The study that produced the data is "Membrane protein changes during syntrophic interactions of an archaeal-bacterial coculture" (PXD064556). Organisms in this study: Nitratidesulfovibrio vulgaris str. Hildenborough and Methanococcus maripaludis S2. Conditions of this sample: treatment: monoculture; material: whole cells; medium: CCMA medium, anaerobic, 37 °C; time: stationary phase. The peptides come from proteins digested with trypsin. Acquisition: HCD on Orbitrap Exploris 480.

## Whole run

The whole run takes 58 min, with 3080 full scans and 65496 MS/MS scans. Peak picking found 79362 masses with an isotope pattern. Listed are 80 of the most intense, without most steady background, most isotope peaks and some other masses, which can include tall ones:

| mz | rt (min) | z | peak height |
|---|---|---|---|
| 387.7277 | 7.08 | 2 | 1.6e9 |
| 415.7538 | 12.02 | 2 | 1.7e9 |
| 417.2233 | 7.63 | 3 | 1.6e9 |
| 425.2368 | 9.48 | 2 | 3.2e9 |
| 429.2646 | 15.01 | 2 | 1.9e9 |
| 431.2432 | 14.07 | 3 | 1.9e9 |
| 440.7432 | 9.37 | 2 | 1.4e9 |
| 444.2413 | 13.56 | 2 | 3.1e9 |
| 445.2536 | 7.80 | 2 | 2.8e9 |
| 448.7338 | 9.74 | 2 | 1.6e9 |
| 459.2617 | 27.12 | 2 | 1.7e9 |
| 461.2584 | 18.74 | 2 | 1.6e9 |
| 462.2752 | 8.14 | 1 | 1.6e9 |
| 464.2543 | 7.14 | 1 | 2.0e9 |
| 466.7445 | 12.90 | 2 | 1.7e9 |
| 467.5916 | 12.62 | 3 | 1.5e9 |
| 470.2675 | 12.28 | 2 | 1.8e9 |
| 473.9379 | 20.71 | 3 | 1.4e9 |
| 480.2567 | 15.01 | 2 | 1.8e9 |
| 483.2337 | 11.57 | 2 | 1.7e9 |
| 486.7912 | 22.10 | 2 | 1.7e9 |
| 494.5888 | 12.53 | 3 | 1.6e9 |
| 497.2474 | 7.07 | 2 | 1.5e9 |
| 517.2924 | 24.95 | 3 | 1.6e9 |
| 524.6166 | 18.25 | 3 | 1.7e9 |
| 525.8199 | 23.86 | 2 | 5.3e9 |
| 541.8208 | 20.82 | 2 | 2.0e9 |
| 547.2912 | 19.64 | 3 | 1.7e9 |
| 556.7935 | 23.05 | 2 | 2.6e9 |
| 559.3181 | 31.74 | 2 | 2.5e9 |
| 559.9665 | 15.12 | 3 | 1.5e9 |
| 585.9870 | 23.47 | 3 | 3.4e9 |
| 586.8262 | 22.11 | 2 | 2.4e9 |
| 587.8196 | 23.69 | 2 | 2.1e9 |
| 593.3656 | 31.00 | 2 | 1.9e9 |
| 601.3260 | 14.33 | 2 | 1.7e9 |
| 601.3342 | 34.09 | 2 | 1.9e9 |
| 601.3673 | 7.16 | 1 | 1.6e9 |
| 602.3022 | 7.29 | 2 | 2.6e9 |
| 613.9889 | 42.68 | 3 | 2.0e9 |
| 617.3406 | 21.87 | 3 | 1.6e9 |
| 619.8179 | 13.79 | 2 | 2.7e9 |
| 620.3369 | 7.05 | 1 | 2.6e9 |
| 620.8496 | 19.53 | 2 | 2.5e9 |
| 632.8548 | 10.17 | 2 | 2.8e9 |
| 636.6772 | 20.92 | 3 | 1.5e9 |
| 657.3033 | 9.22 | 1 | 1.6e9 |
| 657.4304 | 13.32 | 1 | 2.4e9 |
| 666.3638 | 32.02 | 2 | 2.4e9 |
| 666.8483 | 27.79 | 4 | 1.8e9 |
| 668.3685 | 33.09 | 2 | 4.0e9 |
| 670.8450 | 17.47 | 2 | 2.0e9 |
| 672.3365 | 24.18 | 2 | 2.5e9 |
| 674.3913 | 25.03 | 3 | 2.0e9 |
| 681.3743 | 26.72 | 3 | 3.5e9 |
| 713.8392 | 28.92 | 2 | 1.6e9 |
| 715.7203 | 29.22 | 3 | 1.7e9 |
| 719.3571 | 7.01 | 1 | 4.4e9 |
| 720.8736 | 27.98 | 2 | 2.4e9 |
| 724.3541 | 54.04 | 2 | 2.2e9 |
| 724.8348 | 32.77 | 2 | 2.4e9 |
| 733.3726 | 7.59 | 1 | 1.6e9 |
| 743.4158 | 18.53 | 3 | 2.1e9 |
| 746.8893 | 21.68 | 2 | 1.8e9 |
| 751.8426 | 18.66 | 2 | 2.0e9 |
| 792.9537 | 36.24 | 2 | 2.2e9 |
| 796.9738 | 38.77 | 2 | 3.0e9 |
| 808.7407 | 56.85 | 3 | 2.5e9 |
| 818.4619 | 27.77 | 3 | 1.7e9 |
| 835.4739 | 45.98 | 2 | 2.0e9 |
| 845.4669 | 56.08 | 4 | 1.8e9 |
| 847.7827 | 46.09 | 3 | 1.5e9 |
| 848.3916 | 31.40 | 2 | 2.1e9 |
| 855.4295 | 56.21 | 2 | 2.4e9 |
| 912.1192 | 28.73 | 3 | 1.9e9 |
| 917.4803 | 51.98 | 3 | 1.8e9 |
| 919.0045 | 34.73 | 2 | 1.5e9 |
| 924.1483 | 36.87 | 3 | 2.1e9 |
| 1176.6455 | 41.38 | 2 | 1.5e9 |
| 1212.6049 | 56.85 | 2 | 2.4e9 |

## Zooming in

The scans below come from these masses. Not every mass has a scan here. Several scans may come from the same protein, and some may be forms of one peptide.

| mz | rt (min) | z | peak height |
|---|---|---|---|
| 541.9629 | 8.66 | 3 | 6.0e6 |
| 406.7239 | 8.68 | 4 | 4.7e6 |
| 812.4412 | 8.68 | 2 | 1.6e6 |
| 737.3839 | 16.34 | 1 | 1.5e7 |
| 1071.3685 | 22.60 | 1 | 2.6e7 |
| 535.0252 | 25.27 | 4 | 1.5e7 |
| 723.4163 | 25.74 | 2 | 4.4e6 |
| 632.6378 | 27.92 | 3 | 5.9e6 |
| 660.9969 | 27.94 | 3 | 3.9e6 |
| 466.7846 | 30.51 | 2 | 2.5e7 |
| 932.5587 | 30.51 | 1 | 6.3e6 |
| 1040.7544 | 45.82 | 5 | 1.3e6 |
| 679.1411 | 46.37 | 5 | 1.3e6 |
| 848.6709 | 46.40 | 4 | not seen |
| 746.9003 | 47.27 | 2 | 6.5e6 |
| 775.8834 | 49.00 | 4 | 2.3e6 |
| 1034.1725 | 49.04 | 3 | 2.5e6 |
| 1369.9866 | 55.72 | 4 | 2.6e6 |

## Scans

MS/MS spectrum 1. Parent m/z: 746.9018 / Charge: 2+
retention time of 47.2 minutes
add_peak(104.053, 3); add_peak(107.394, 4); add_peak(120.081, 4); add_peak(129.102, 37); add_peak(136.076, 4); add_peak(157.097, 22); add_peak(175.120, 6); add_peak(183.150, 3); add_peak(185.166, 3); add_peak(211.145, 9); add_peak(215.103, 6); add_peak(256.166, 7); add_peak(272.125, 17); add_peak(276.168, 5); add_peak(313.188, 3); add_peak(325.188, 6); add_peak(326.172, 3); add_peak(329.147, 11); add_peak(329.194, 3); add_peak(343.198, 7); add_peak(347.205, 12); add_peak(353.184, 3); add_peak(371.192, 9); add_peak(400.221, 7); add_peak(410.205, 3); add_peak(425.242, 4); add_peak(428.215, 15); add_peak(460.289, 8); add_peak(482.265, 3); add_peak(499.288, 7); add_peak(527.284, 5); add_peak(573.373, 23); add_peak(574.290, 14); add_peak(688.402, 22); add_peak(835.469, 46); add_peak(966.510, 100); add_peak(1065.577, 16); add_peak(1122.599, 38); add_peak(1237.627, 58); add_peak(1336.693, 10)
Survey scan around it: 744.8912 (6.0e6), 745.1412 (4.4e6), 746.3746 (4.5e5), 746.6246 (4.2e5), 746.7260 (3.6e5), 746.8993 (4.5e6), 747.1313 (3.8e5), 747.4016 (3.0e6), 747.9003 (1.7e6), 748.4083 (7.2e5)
Marked peaks: y1+ +R = 175.120, y2+ +T = 276.168, y3+ +A = 347.205, y4+ +L = 460.289, y5+ +L = 573.373, y6+ +D = 688.402, y7+ +F = 835.469, y8+ +M = 966.510, y9+ +V = 1065.577, y10+ +G = 1122.599, y11+ +D = 1237.627, y12+ +V = 1336.693, b2+ +GV = 157.097, b3+ +V = 256.166, b4+ +D = 371.192, b5+ +G = 428.215, b6+ +V = 527.284, y3-H2O+ = 329.194, b4-H2O+ = 353.184, b5-H2O+ = 410.205, a2+ = 129.102, a4+ = 343.198, a5+ = 400.221, a6+ = 499.288, int. VD = 215.103, int. VDG = 272.125, imm. M = 104.053, imm. F = 120.081
Rank 1: GVVDGVMFDLLATR, probability 0.99
From: DNA polymerase, beta-like region (MMP1230, Q6LXW6)

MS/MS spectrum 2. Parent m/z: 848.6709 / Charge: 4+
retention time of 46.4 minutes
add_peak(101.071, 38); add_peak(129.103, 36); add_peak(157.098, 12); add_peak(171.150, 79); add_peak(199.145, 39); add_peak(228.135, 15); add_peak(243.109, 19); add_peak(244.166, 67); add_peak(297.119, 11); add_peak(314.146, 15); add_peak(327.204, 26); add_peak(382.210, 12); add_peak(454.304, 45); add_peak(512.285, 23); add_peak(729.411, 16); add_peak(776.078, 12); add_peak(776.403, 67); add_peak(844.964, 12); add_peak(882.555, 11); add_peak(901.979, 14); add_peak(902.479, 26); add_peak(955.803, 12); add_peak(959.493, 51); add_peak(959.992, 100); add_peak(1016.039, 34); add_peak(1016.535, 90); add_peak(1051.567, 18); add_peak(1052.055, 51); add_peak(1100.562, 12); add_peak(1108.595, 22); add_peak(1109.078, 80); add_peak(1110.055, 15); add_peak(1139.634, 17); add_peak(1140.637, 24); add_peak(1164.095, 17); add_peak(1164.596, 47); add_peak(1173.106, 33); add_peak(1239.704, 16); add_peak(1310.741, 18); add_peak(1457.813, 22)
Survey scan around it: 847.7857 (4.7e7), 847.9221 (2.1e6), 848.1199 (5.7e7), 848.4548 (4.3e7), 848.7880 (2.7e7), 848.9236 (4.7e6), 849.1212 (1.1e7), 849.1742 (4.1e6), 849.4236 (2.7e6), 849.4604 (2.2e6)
Marked peaks: y23+++ = 955.803, b2+ +GV = 157.098, a2+ = 129.103
Rank 1: GVVDGVMFDLLATREWDEITENYGDKKYK, probability 0.60; or something else, probability 0.40
From: DNA polymerase, beta-like region (MMP1230, Q6LXW6), if the peptide is right
Probable second peptide in the scan: VVQNAIDDMVFAVEEGKEIPLPK, charge 3, m/z 847.78; its peaks: b2+ = 199.145, y2+ = 244.166, b3+ = 327.204, y4+ = 454.304, b5+ = 512.285, y10+ = 1139.634

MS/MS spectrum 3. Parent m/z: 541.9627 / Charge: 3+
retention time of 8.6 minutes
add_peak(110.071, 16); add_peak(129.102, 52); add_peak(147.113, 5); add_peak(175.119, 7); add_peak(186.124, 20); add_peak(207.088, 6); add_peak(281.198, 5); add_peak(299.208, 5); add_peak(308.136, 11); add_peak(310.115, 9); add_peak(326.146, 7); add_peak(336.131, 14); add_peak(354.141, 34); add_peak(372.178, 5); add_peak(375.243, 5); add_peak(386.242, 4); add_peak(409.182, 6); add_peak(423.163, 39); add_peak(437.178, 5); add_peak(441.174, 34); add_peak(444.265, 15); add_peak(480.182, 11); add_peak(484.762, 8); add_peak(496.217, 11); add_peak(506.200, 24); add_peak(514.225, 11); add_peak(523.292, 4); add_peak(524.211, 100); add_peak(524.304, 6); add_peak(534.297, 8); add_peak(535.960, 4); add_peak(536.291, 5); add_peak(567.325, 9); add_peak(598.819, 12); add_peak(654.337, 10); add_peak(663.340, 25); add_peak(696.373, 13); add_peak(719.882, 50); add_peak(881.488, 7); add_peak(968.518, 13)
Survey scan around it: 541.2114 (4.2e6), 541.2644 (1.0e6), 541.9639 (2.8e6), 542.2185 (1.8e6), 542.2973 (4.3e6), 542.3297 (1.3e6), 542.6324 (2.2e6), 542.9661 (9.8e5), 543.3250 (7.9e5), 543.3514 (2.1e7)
Marked peaks: y1+ +R = 175.119, y4+ +TYK = 567.325, y5+ +E = 696.373, y7+ +GK = 881.488, y8+ +S = 968.518, y8++ = 484.762, y9++ +V = 534.297, y10++ +E = 598.819, y11++ +E = 663.340, y12++ +L = 719.882, b2+ +GK = 186.124, b3+ +L = 299.208, y11-H2O++ = 654.337, b3-H2O+ = 281.198, precursor-H2O+++ = 535.960, precursor-NH3+++ = 536.291, int. LEE = 372.178
Rank 1: GKLEEVSGKETYKR, probability 0.99
From: DNA polymerase, beta-like region (MMP1230, Q6LXW6)

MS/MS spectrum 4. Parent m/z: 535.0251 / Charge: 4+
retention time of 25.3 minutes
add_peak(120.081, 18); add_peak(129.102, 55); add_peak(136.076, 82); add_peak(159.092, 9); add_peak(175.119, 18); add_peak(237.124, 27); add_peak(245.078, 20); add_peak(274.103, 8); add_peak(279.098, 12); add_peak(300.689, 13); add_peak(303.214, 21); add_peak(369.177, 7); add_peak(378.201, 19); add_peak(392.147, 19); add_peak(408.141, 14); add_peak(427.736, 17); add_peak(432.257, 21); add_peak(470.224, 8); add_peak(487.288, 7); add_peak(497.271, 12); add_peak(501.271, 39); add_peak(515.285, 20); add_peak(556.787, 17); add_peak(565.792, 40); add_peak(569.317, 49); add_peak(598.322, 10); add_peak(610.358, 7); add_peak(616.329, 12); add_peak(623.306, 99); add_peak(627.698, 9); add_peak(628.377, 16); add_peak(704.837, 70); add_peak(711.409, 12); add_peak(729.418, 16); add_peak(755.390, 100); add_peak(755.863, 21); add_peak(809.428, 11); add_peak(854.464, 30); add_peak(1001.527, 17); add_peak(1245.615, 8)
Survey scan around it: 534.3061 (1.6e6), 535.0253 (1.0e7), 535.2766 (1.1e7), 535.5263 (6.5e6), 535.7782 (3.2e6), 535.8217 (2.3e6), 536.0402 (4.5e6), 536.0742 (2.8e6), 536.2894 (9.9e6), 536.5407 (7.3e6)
Marked peaks: y1+ +R = 175.119, y2+ +K = 303.214, y3+ +E = 432.257, y4+ +H = 569.317, y5+ +W = 755.390, y5++ = 378.201, y6+ +V = 854.464, y6++ = 427.736, y7+ +F = 1001.527, y7++ = 501.271, y8++ +E = 565.792, y9+ +D = 1245.615, y9++ = 623.306, y10++ +Y = 704.837, y10+++ = 470.224, b5+ = 515.285, b7+ +LT = 729.418, y8-H2O++ = 556.787, b5-H2O+ = 497.271, b6-H2O+ = 610.358, b7-H2O+ = 711.409, a5+ = 487.288, int. DE = 245.078, int. DGT = 274.103, int. YD = 279.098, int. DEF = 392.147, int. YDE = 408.141, imm. F = 120.081, imm. Y = 136.076, imm. W = 159.092
Rank 1: IKDGTLTYDEFVWHEKR, probability 0.98
From: DNA polymerase, beta-like region (MMP1230, Q6LXW6)

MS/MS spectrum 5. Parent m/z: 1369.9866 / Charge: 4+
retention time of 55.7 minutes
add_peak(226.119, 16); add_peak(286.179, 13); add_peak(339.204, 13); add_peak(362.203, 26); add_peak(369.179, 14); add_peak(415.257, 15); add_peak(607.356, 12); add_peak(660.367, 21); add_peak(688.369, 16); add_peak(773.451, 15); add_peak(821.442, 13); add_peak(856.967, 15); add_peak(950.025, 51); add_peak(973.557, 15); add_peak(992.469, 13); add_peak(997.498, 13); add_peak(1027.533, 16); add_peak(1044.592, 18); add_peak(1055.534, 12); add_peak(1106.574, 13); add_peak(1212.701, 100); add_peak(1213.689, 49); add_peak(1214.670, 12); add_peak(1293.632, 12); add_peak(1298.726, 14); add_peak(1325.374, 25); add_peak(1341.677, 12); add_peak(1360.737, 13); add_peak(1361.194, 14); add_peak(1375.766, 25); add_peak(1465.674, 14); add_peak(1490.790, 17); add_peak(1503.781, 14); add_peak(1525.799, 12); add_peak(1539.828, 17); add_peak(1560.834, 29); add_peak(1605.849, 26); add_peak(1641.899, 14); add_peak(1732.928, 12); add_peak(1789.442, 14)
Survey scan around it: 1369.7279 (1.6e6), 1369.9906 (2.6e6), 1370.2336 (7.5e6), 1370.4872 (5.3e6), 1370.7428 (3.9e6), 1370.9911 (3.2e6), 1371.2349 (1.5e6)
Marked peaks: none
Rank 1: no confident match

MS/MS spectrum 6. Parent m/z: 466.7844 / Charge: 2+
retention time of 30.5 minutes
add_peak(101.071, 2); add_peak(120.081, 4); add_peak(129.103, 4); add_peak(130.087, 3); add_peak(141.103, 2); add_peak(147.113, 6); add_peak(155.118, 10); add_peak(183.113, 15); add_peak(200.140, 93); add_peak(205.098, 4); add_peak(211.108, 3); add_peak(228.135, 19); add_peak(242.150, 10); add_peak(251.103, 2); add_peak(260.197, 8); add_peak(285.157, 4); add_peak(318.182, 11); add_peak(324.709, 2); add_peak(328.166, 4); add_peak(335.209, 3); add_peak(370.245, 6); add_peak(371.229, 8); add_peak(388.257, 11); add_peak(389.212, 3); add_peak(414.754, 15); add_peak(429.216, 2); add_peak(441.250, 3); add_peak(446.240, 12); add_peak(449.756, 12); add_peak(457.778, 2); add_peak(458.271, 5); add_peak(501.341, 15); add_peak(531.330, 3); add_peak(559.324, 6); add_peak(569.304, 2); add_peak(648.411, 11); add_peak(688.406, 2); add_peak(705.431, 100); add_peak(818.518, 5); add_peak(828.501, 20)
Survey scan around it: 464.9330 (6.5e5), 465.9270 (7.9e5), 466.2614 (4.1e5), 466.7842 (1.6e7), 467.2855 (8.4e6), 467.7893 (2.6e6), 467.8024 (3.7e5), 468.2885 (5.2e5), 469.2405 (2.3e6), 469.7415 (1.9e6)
Marked peaks: y1+ +K = 147.113, y2+ +I = 260.197, y3+ +Q = 388.257, y4+ +I = 501.341, y5+ +F = 648.411, y5++ = 324.709, y6+ +G = 705.431, y7+ +L = 818.518, b2+ +NL = 228.135, b3+ +G = 285.157, y1-H2O+ = 129.103, y1-NH3+ = 130.087, y3-H2O+ = 370.245, y3-NH3+ = 371.229, y6-NH3+ = 688.406, b2-NH3+ = 211.108, a2+ = 200.140, precursor-H2O++ = 457.778, precursor-NH3++ = 458.271, int. GF = 205.098, int. IQ = 242.150, int. LGF = 318.182, int. GFIQ = 446.240, imm. Q = 101.071, imm. F = 120.081
Rank 1: NLGFIQIK, probability 0.99
From: DNA polymerase, beta-like region (MMP1230, Q6LXW6)

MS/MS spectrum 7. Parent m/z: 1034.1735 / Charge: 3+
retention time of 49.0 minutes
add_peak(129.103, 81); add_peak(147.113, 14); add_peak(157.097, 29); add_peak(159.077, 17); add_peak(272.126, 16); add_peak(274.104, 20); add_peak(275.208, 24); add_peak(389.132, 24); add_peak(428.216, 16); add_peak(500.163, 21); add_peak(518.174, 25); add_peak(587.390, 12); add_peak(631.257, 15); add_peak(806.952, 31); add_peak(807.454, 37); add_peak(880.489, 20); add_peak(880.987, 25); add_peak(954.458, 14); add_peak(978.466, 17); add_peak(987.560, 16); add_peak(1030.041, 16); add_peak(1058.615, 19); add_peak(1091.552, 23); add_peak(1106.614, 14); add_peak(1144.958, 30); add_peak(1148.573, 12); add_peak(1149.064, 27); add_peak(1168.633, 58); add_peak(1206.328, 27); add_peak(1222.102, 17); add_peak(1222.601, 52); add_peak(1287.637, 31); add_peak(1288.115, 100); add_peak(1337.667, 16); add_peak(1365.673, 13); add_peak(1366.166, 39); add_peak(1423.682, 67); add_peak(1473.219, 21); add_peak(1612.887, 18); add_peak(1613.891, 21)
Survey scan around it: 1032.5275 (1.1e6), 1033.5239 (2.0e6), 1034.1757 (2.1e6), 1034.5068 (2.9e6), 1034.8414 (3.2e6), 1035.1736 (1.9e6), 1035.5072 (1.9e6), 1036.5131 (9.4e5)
Marked peaks: y1+ +K = 147.113, y2+ +K = 275.208, y8+ = 954.458, y19++ = 1148.573, y20++ +F = 1222.102, y21++ +M = 1287.637, y23++ +GV = 1365.673, b2+ +GV = 157.097, b5+ +VDG = 428.216, a2+ = 129.103, int. VDG = 272.126, y23++ isotope = 1366.166
Rank 1: GVVDGVMFDLLATREWDEITENYGDKK, probability 0.90
From: DNA polymerase, beta-like region (MMP1230, Q6LXW6)

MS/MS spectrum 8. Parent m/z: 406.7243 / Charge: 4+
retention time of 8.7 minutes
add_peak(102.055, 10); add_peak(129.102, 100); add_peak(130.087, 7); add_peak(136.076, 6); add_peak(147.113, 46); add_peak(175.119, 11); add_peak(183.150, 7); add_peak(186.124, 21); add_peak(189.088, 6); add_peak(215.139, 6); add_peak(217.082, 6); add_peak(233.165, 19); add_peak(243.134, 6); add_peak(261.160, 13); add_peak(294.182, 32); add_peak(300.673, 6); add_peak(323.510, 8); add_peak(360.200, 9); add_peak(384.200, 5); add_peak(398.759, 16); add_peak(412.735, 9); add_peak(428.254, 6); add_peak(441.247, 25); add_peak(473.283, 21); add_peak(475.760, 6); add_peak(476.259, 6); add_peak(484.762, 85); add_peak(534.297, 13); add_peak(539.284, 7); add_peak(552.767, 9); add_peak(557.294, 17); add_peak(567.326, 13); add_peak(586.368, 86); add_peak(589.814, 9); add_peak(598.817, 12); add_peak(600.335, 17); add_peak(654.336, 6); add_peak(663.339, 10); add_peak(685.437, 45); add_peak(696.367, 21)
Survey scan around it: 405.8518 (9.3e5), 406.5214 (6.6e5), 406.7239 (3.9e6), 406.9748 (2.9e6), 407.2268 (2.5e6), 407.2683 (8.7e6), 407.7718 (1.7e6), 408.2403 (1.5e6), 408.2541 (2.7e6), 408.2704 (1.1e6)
The same neutral mass as scan 3, in a different charge state and at about the same time. Recurring here: scan 3's b2+, y1+, y4+, y5+, y8++, y9++, y10++ and y11++.
Marked peaks: y1+ +R = 175.119, y4+ +TYK = 567.326, y5+ +E = 696.367, y6++ +K = 412.735, y7++ +G = 441.247, y8++ +S = 484.762, y8+++ = 323.510, y9++ +V = 534.297, y10++ +E = 598.817, y11++ +E = 663.339, b2+ +GK = 186.124, b4+ +LE = 428.254, b5+ +E = 557.294, y8-H2O++ = 475.760, y10-H2O++ = 589.814, y11-H2O++ = 654.336, b5-H2O+ = 539.284, imm. E = 102.055, imm. Y = 136.076, y8-H2O++ isotope = 476.259
Rank 1: GKLEEVSGKETYKR, probability 0.99
From: DNA polymerase, beta-like region (MMP1230, Q6LXW6)
Probable second peptide in the scan: KVLIANR, charge 2, m/z 407.27; its peaks: y3+ = 360.200, y4+ = 473.283, y5+ = 586.368, y6+ = 685.437

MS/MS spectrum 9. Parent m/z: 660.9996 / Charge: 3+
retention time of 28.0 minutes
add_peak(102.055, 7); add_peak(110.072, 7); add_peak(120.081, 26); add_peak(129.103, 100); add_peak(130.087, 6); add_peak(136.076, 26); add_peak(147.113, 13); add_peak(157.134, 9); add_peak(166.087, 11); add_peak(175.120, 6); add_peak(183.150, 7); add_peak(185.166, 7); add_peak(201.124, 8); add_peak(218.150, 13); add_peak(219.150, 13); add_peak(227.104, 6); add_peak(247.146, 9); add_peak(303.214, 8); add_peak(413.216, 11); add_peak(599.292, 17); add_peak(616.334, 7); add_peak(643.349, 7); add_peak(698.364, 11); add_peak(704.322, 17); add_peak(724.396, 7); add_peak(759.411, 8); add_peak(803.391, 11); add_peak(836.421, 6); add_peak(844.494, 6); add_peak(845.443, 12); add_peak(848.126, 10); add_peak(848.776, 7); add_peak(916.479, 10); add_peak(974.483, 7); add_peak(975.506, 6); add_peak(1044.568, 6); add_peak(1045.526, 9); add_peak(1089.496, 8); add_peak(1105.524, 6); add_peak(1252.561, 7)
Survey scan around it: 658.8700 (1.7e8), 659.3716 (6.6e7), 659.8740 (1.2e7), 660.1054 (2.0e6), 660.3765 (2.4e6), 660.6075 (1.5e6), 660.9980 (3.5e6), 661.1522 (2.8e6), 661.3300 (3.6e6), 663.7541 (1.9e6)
Compared with scan 4, this peptide measures about 156.09 Da lighter. Moved by the same mass: that scan's y4+ to 413.216 (y3+ here), y5+ to 599.292 (y4+ here), y6+ to 698.364 (y5+ here), y7+ to 845.443 (y6+ here), y9+ to 1089.496 (y8+ here).
Marked peaks: y1+ +K = 147.113, y3+ +HE = 413.216, y4+ +W = 599.292, y5+ +V = 698.364, y6+ +F = 845.443, y7+ +E = 974.483, y8+ +D = 1089.496, y9+ +Y = 1252.561, y1-H2O+ = 129.103, y1-NH3+ = 130.087, imm. E = 102.055, imm. H = 110.072, imm. F = 120.081, imm. Y = 136.076
Rank 1: IKDGTLTYDEFVWHEK, probability 0.99
From: DNA polymerase, beta-like region (MMP1230, Q6LXW6)

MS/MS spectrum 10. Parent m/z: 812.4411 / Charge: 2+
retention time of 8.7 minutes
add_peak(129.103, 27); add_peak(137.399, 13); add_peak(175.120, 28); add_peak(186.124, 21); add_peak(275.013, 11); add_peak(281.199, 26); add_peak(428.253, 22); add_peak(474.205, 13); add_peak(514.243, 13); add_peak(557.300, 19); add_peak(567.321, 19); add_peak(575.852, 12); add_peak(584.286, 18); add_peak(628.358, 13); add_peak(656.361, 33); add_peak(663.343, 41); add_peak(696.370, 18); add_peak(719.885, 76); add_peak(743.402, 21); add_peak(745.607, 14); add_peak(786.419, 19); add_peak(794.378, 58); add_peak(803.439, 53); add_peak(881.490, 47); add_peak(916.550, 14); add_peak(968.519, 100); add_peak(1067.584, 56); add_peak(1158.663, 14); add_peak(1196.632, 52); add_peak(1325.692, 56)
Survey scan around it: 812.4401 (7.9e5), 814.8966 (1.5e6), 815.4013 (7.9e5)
The same neutral mass as scan 8, at another charge and at about the same time. Shared peaks include scan 8's b2+, b4+, b5+, y1+, y4+, y5+ and y11++.
Marked peaks: y1+ +R = 175.120, y4+ +TYK = 567.321, y5+ +E = 696.370, y7+ +GK = 881.490, y8+ +S = 968.519, y9+ +V = 1067.584, y10+ +E = 1196.632, y11+ +E = 1325.692, y11++ = 663.343, y12++ +L = 719.885, b2+ +GK = 186.124, b4+ +LE = 428.253, b5+ +E = 557.300, b6+ +V = 656.361, b7+ +S = 743.402, b3-H2O+ = 281.199, precursor-H2O++ = 803.439
Rank 1: GKLEEVSGKETYKR, probability 0.99
From: DNA polymerase, beta-like region (MMP1230, Q6LXW6)

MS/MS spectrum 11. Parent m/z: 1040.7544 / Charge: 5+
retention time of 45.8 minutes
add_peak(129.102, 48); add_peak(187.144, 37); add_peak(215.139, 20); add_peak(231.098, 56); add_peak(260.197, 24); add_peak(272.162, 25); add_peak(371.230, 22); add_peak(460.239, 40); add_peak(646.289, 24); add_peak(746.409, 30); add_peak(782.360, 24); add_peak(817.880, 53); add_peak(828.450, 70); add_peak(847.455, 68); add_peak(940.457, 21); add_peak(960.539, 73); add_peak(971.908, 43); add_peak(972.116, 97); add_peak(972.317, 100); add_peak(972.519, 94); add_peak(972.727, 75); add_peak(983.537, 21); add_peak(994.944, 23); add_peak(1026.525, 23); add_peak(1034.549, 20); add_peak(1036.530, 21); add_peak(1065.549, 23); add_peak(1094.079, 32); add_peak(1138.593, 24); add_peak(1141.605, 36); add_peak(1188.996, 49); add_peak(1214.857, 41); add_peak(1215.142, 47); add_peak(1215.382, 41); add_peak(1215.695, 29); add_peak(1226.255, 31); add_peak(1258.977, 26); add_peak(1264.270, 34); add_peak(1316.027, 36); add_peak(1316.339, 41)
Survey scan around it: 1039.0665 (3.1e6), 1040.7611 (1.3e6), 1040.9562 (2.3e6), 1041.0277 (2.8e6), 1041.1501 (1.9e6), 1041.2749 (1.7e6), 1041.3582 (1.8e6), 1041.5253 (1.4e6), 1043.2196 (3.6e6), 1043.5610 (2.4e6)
Marked peaks: none
Rank 1: no confident match

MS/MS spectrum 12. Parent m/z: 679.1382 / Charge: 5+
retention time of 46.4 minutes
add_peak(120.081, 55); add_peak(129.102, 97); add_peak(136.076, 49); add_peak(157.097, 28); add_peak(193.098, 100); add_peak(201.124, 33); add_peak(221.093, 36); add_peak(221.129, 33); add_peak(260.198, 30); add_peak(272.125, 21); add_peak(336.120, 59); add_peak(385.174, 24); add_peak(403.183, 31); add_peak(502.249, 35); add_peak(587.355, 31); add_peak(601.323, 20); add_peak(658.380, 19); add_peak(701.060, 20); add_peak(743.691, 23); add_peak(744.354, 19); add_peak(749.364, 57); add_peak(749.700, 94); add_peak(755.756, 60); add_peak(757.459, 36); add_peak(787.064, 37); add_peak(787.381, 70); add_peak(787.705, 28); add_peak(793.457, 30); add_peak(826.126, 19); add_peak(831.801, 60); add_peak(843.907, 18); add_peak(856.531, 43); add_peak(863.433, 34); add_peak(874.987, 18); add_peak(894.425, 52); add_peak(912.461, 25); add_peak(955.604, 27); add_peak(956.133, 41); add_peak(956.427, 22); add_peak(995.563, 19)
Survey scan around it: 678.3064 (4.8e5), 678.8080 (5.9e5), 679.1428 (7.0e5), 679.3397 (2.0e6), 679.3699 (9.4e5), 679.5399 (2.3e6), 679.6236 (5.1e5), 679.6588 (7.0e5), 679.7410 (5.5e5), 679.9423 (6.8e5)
Marked peaks: y18+++ = 749.364, y19+++ +L = 787.064, b2+ +GV = 157.097, b8-H2O+ = 787.381, a2+ = 129.102, int. VDG = 272.125, int. YGD = 336.120, imm. F = 120.081, imm. Y = 136.076, y18+++ isotope = 749.700
Rank 1: GVVDGVMFDLLATREWDEITENYGDKKYK, probability 0.60; or something else, probability 0.40
From: DNA polymerase, beta-like region (MMP1230, Q6LXW6), if the peptide is right

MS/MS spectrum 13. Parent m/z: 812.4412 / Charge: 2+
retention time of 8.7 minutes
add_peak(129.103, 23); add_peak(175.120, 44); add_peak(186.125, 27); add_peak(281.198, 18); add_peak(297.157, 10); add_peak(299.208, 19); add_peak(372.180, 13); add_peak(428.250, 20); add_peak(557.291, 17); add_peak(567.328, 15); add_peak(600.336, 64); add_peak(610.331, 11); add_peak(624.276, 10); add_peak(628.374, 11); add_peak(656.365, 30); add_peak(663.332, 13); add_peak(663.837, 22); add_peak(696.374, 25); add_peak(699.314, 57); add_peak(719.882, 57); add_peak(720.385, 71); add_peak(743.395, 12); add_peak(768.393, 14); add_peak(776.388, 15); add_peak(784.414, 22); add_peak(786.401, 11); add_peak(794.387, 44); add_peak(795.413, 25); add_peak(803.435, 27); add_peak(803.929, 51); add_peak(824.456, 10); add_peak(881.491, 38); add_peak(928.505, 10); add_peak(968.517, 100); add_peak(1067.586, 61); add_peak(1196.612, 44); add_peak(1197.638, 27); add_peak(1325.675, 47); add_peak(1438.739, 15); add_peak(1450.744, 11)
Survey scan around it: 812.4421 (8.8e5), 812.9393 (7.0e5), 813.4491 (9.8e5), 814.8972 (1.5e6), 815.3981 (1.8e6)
Same precursor as scan 10 and at about the same time. Shared peaks include that scan's y5+, y7+, y8+, y9+, y10+, y11+, y11++ and y12++.
Marked peaks: y1+ +R = 175.120, y4+ +TYK = 567.328, y5+ +E = 696.374, y6+ +K = 824.456, y7+ +G = 881.491, y8+ +S = 968.517, y9+ +V = 1067.586, y10+ +E = 1196.612, y11+ +E = 1325.675, y11++ = 663.332, y12+ +L = 1438.739, y12++ = 719.882, b2+ +GK = 186.125, b3+ +L = 299.208, b4+ +E = 428.250, b5+ +E = 557.291, b6+ +V = 656.365, b7+ +S = 743.395, b9+ +GK = 928.505, b3-H2O+ = 281.198, precursor-H2O++ = 803.435, precursor-NH3++ = 803.929, int. LEE = 372.180, y12++ isotope = 720.385
Rank 1: GKLEEVSGKETYKR, probability 0.99
From: DNA polymerase, beta-like region (MMP1230, Q6LXW6)

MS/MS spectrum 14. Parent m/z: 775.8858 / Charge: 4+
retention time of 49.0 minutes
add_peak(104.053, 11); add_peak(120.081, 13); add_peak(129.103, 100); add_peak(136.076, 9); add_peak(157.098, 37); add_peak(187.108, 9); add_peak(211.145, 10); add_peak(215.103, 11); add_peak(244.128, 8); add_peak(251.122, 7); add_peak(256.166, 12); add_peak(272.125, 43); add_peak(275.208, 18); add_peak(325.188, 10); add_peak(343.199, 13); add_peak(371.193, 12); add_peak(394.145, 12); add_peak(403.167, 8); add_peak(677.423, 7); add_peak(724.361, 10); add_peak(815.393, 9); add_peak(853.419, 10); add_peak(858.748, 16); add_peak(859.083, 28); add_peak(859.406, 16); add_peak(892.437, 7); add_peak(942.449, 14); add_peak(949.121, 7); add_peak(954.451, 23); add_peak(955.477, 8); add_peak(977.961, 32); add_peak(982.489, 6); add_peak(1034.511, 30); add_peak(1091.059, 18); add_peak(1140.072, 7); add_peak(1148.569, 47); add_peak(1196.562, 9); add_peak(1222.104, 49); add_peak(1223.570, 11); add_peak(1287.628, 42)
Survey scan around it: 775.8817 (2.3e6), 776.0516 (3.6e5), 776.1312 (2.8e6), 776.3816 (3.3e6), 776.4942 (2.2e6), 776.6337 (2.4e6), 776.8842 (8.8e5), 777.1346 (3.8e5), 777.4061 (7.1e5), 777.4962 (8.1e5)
Same neutral mass as scan 7, in a different charge state and at about the same time. Recurring here: that scan's b2+, y2+, y8+, y19++, y20++ and y21++.
Marked peaks: y2+ +KK = 275.208, y6+ = 724.361, y7+ +E = 853.419, y8+ +T = 954.451, y10+ +EI = 1196.562, y15++ = 942.449, y16++ +A = 977.961, y17++ +L = 1034.511, y18++ +L = 1091.059, y19++ +D = 1148.569, y20++ +F = 1222.104, y21++ +M = 1287.628, y21+++ = 858.748, y24+++ +DGV = 949.121, b2+ +GV = 157.098, b3+ +V = 256.166, b4+ +D = 371.193, y3-NH3++ = 187.108, a2+ = 129.103, a4+ = 343.199, int. VD = 215.103, int. DK = 244.128, int. VDG = 272.125, int. MFD = 394.145, int. DGVM = 403.167, imm. M = 104.053, imm. F = 120.081, imm. Y = 136.076, y21+++ isotope = 859.083
Rank 1: GVVDGVMFDLLATREWDEITENYGDKK, probability 0.99
From: DNA polymerase, beta-like region (MMP1230, Q6LXW6)

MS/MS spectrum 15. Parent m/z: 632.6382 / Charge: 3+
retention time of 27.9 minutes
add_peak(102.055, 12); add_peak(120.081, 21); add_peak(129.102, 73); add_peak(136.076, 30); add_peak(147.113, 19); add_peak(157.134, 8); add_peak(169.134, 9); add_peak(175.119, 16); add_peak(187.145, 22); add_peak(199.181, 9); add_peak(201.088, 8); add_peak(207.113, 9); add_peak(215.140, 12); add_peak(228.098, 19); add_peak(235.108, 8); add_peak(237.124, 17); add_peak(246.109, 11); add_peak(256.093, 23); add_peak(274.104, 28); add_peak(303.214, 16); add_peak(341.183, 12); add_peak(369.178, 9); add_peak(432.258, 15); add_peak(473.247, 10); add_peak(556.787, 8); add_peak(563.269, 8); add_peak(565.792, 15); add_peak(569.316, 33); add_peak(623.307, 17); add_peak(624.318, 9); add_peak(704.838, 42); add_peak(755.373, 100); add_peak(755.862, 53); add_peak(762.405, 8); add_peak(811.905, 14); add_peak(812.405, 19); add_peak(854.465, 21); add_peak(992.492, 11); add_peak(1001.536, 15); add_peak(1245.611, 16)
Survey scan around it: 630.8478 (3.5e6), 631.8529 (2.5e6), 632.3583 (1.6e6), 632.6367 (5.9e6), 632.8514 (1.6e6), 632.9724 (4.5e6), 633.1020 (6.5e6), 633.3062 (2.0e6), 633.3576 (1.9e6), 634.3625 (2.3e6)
Relative to scan 4, this peptide measures about 241.18 Da lighter. Shared peaks include scan 4's y3+, y4+, y6+, y7+, y8++, y9+, y9++ and y10++. Moved by the same mass: that scan's b5+ to 274.104 (b3+ here).
Marked peaks: y1+ +R = 175.119, y2+ +K = 303.214, y3+ +E = 432.258, y4+ +H = 569.316, y6+ +VW = 854.465, y7+ +F = 1001.536, y8++ +E = 565.792, y9+ +D = 1245.611, y9++ = 623.307, y10++ +Y = 704.838, y12++ +LT = 811.905, b3+ +DGT = 274.104, y8-H2O++ = 556.787, b3-H2O+ = 256.093, b4-H2O+ = 369.178, a3+ = 246.109, int. TL-CO = 187.145, int. TL = 215.140, imm. E = 102.055, imm. F = 120.081, imm. Y = 136.076, y12++ isotope = 812.405
Rank 1: DGTLTYDEFVWHEKR, probability 0.99
From: DNA polymerase, beta-like region (MMP1230, Q6LXW6)

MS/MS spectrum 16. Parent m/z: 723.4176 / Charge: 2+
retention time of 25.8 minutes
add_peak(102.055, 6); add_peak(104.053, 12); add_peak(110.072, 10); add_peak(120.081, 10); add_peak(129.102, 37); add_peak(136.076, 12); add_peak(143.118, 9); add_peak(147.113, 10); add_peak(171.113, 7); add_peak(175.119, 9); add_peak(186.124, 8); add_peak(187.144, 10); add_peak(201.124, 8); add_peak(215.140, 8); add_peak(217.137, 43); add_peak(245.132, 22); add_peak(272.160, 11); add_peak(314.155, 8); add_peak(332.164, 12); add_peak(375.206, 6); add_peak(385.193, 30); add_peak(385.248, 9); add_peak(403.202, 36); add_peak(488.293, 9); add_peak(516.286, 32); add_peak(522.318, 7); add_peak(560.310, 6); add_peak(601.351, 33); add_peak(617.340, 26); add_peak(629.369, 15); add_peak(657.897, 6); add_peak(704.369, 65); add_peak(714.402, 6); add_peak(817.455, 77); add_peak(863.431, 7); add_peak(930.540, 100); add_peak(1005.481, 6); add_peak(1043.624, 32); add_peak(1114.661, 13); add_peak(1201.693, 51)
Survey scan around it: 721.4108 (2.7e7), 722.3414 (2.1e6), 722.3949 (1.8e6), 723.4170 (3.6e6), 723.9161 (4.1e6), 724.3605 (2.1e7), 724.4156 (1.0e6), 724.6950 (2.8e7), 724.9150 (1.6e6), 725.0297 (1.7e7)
Marked peaks: y1+ +R = 175.119, y5+ = 560.310, y6+ +G = 617.340, y7+ +S = 704.369, y8+ +L = 817.455, y9+ +I = 930.540, y10+ +I = 1043.624, y10++ = 522.318, y11+ +A = 1114.661, y12+ +S = 1201.693, y12++ = 601.351, y13++ +I = 657.897, b2+ +MI = 245.132, b3+ +S = 332.164, b4+ +A = 403.202, b5+ +I = 516.286, b6+ +I = 629.369, b3-H2O+ = 314.155, b4-H2O+ = 385.193, a2+ = 217.137, a4+ = 375.206, a5+ = 488.293, precursor-H2O++ = 714.402, int. GK = 186.124, int. IS = 201.124, int. ISA = 272.160, int. ISAI = 385.248, imm. E = 102.055, imm. M = 104.053
Rank 1: MISAIILSGGKAER, probability 0.99
From: Probable molybdenum cofactor guanylyltransferase (mobA, Q6LZQ1)

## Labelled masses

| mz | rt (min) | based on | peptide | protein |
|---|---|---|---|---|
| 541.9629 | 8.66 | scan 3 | GKLEEVSGKETYKR | DNA polymerase, beta-like region (Q6LXW6) |
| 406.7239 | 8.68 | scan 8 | GKLEEVSGKETYKR | DNA polymerase, beta-like region (Q6LXW6) |
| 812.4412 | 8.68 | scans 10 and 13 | GKLEEVSGKETYKR | DNA polymerase, beta-like region (Q6LXW6) |
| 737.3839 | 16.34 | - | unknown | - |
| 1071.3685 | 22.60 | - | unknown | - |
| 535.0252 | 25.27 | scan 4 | IKDGTLTYDEFVWHEKR | DNA polymerase, beta-like region (Q6LXW6) |
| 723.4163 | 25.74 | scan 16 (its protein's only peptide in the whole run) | MISAIILSGGKAER | mobA (rests on one peptide) |
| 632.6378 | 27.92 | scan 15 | DGTLTYDEFVWHEKR | DNA polymerase, beta-like region (Q6LXW6) |
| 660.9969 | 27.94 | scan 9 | IKDGTLTYDEFVWHEK | DNA polymerase, beta-like region (Q6LXW6) |
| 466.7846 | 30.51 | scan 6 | NLGFIQIK | DNA polymerase, beta-like region (Q6LXW6) |
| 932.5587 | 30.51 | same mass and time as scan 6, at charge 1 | NLGFIQIK | DNA polymerase, beta-like region (Q6LXW6) |
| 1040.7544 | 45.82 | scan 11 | unknown | - |
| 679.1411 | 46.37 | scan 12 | GVVDGVMFDLLATREWDEITENYGDKKYK (uncertain) | DNA polymerase, beta-like region (Q6LXW6), if the peptide is right |
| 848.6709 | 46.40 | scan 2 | GVVDGVMFDLLATREWDEITENYGDKKYK (uncertain) | DNA polymerase, beta-like region (Q6LXW6), if the peptide is right |
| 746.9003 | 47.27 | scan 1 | GVVDGVMFDLLATR | DNA polymerase, beta-like region (Q6LXW6) |
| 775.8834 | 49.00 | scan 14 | GVVDGVMFDLLATREWDEITENYGDKK | DNA polymerase, beta-like region (Q6LXW6) |
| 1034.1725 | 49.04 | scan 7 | GVVDGVMFDLLATREWDEITENYGDKK | DNA polymerase, beta-like region (Q6LXW6) |
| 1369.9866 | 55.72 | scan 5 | unknown | - |

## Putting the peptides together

- Scans 1, 3, 4, 6, 7, 8, 9, 10, 13, 14 and 15: 7 peptides of DNA polymerase, beta-like region (MMP1230, Q6LXW6). These scans cover residues 203-219, 224-250, 253-260 and 321-334 of its 352 residues. Scans 2 and 12 may belong here too.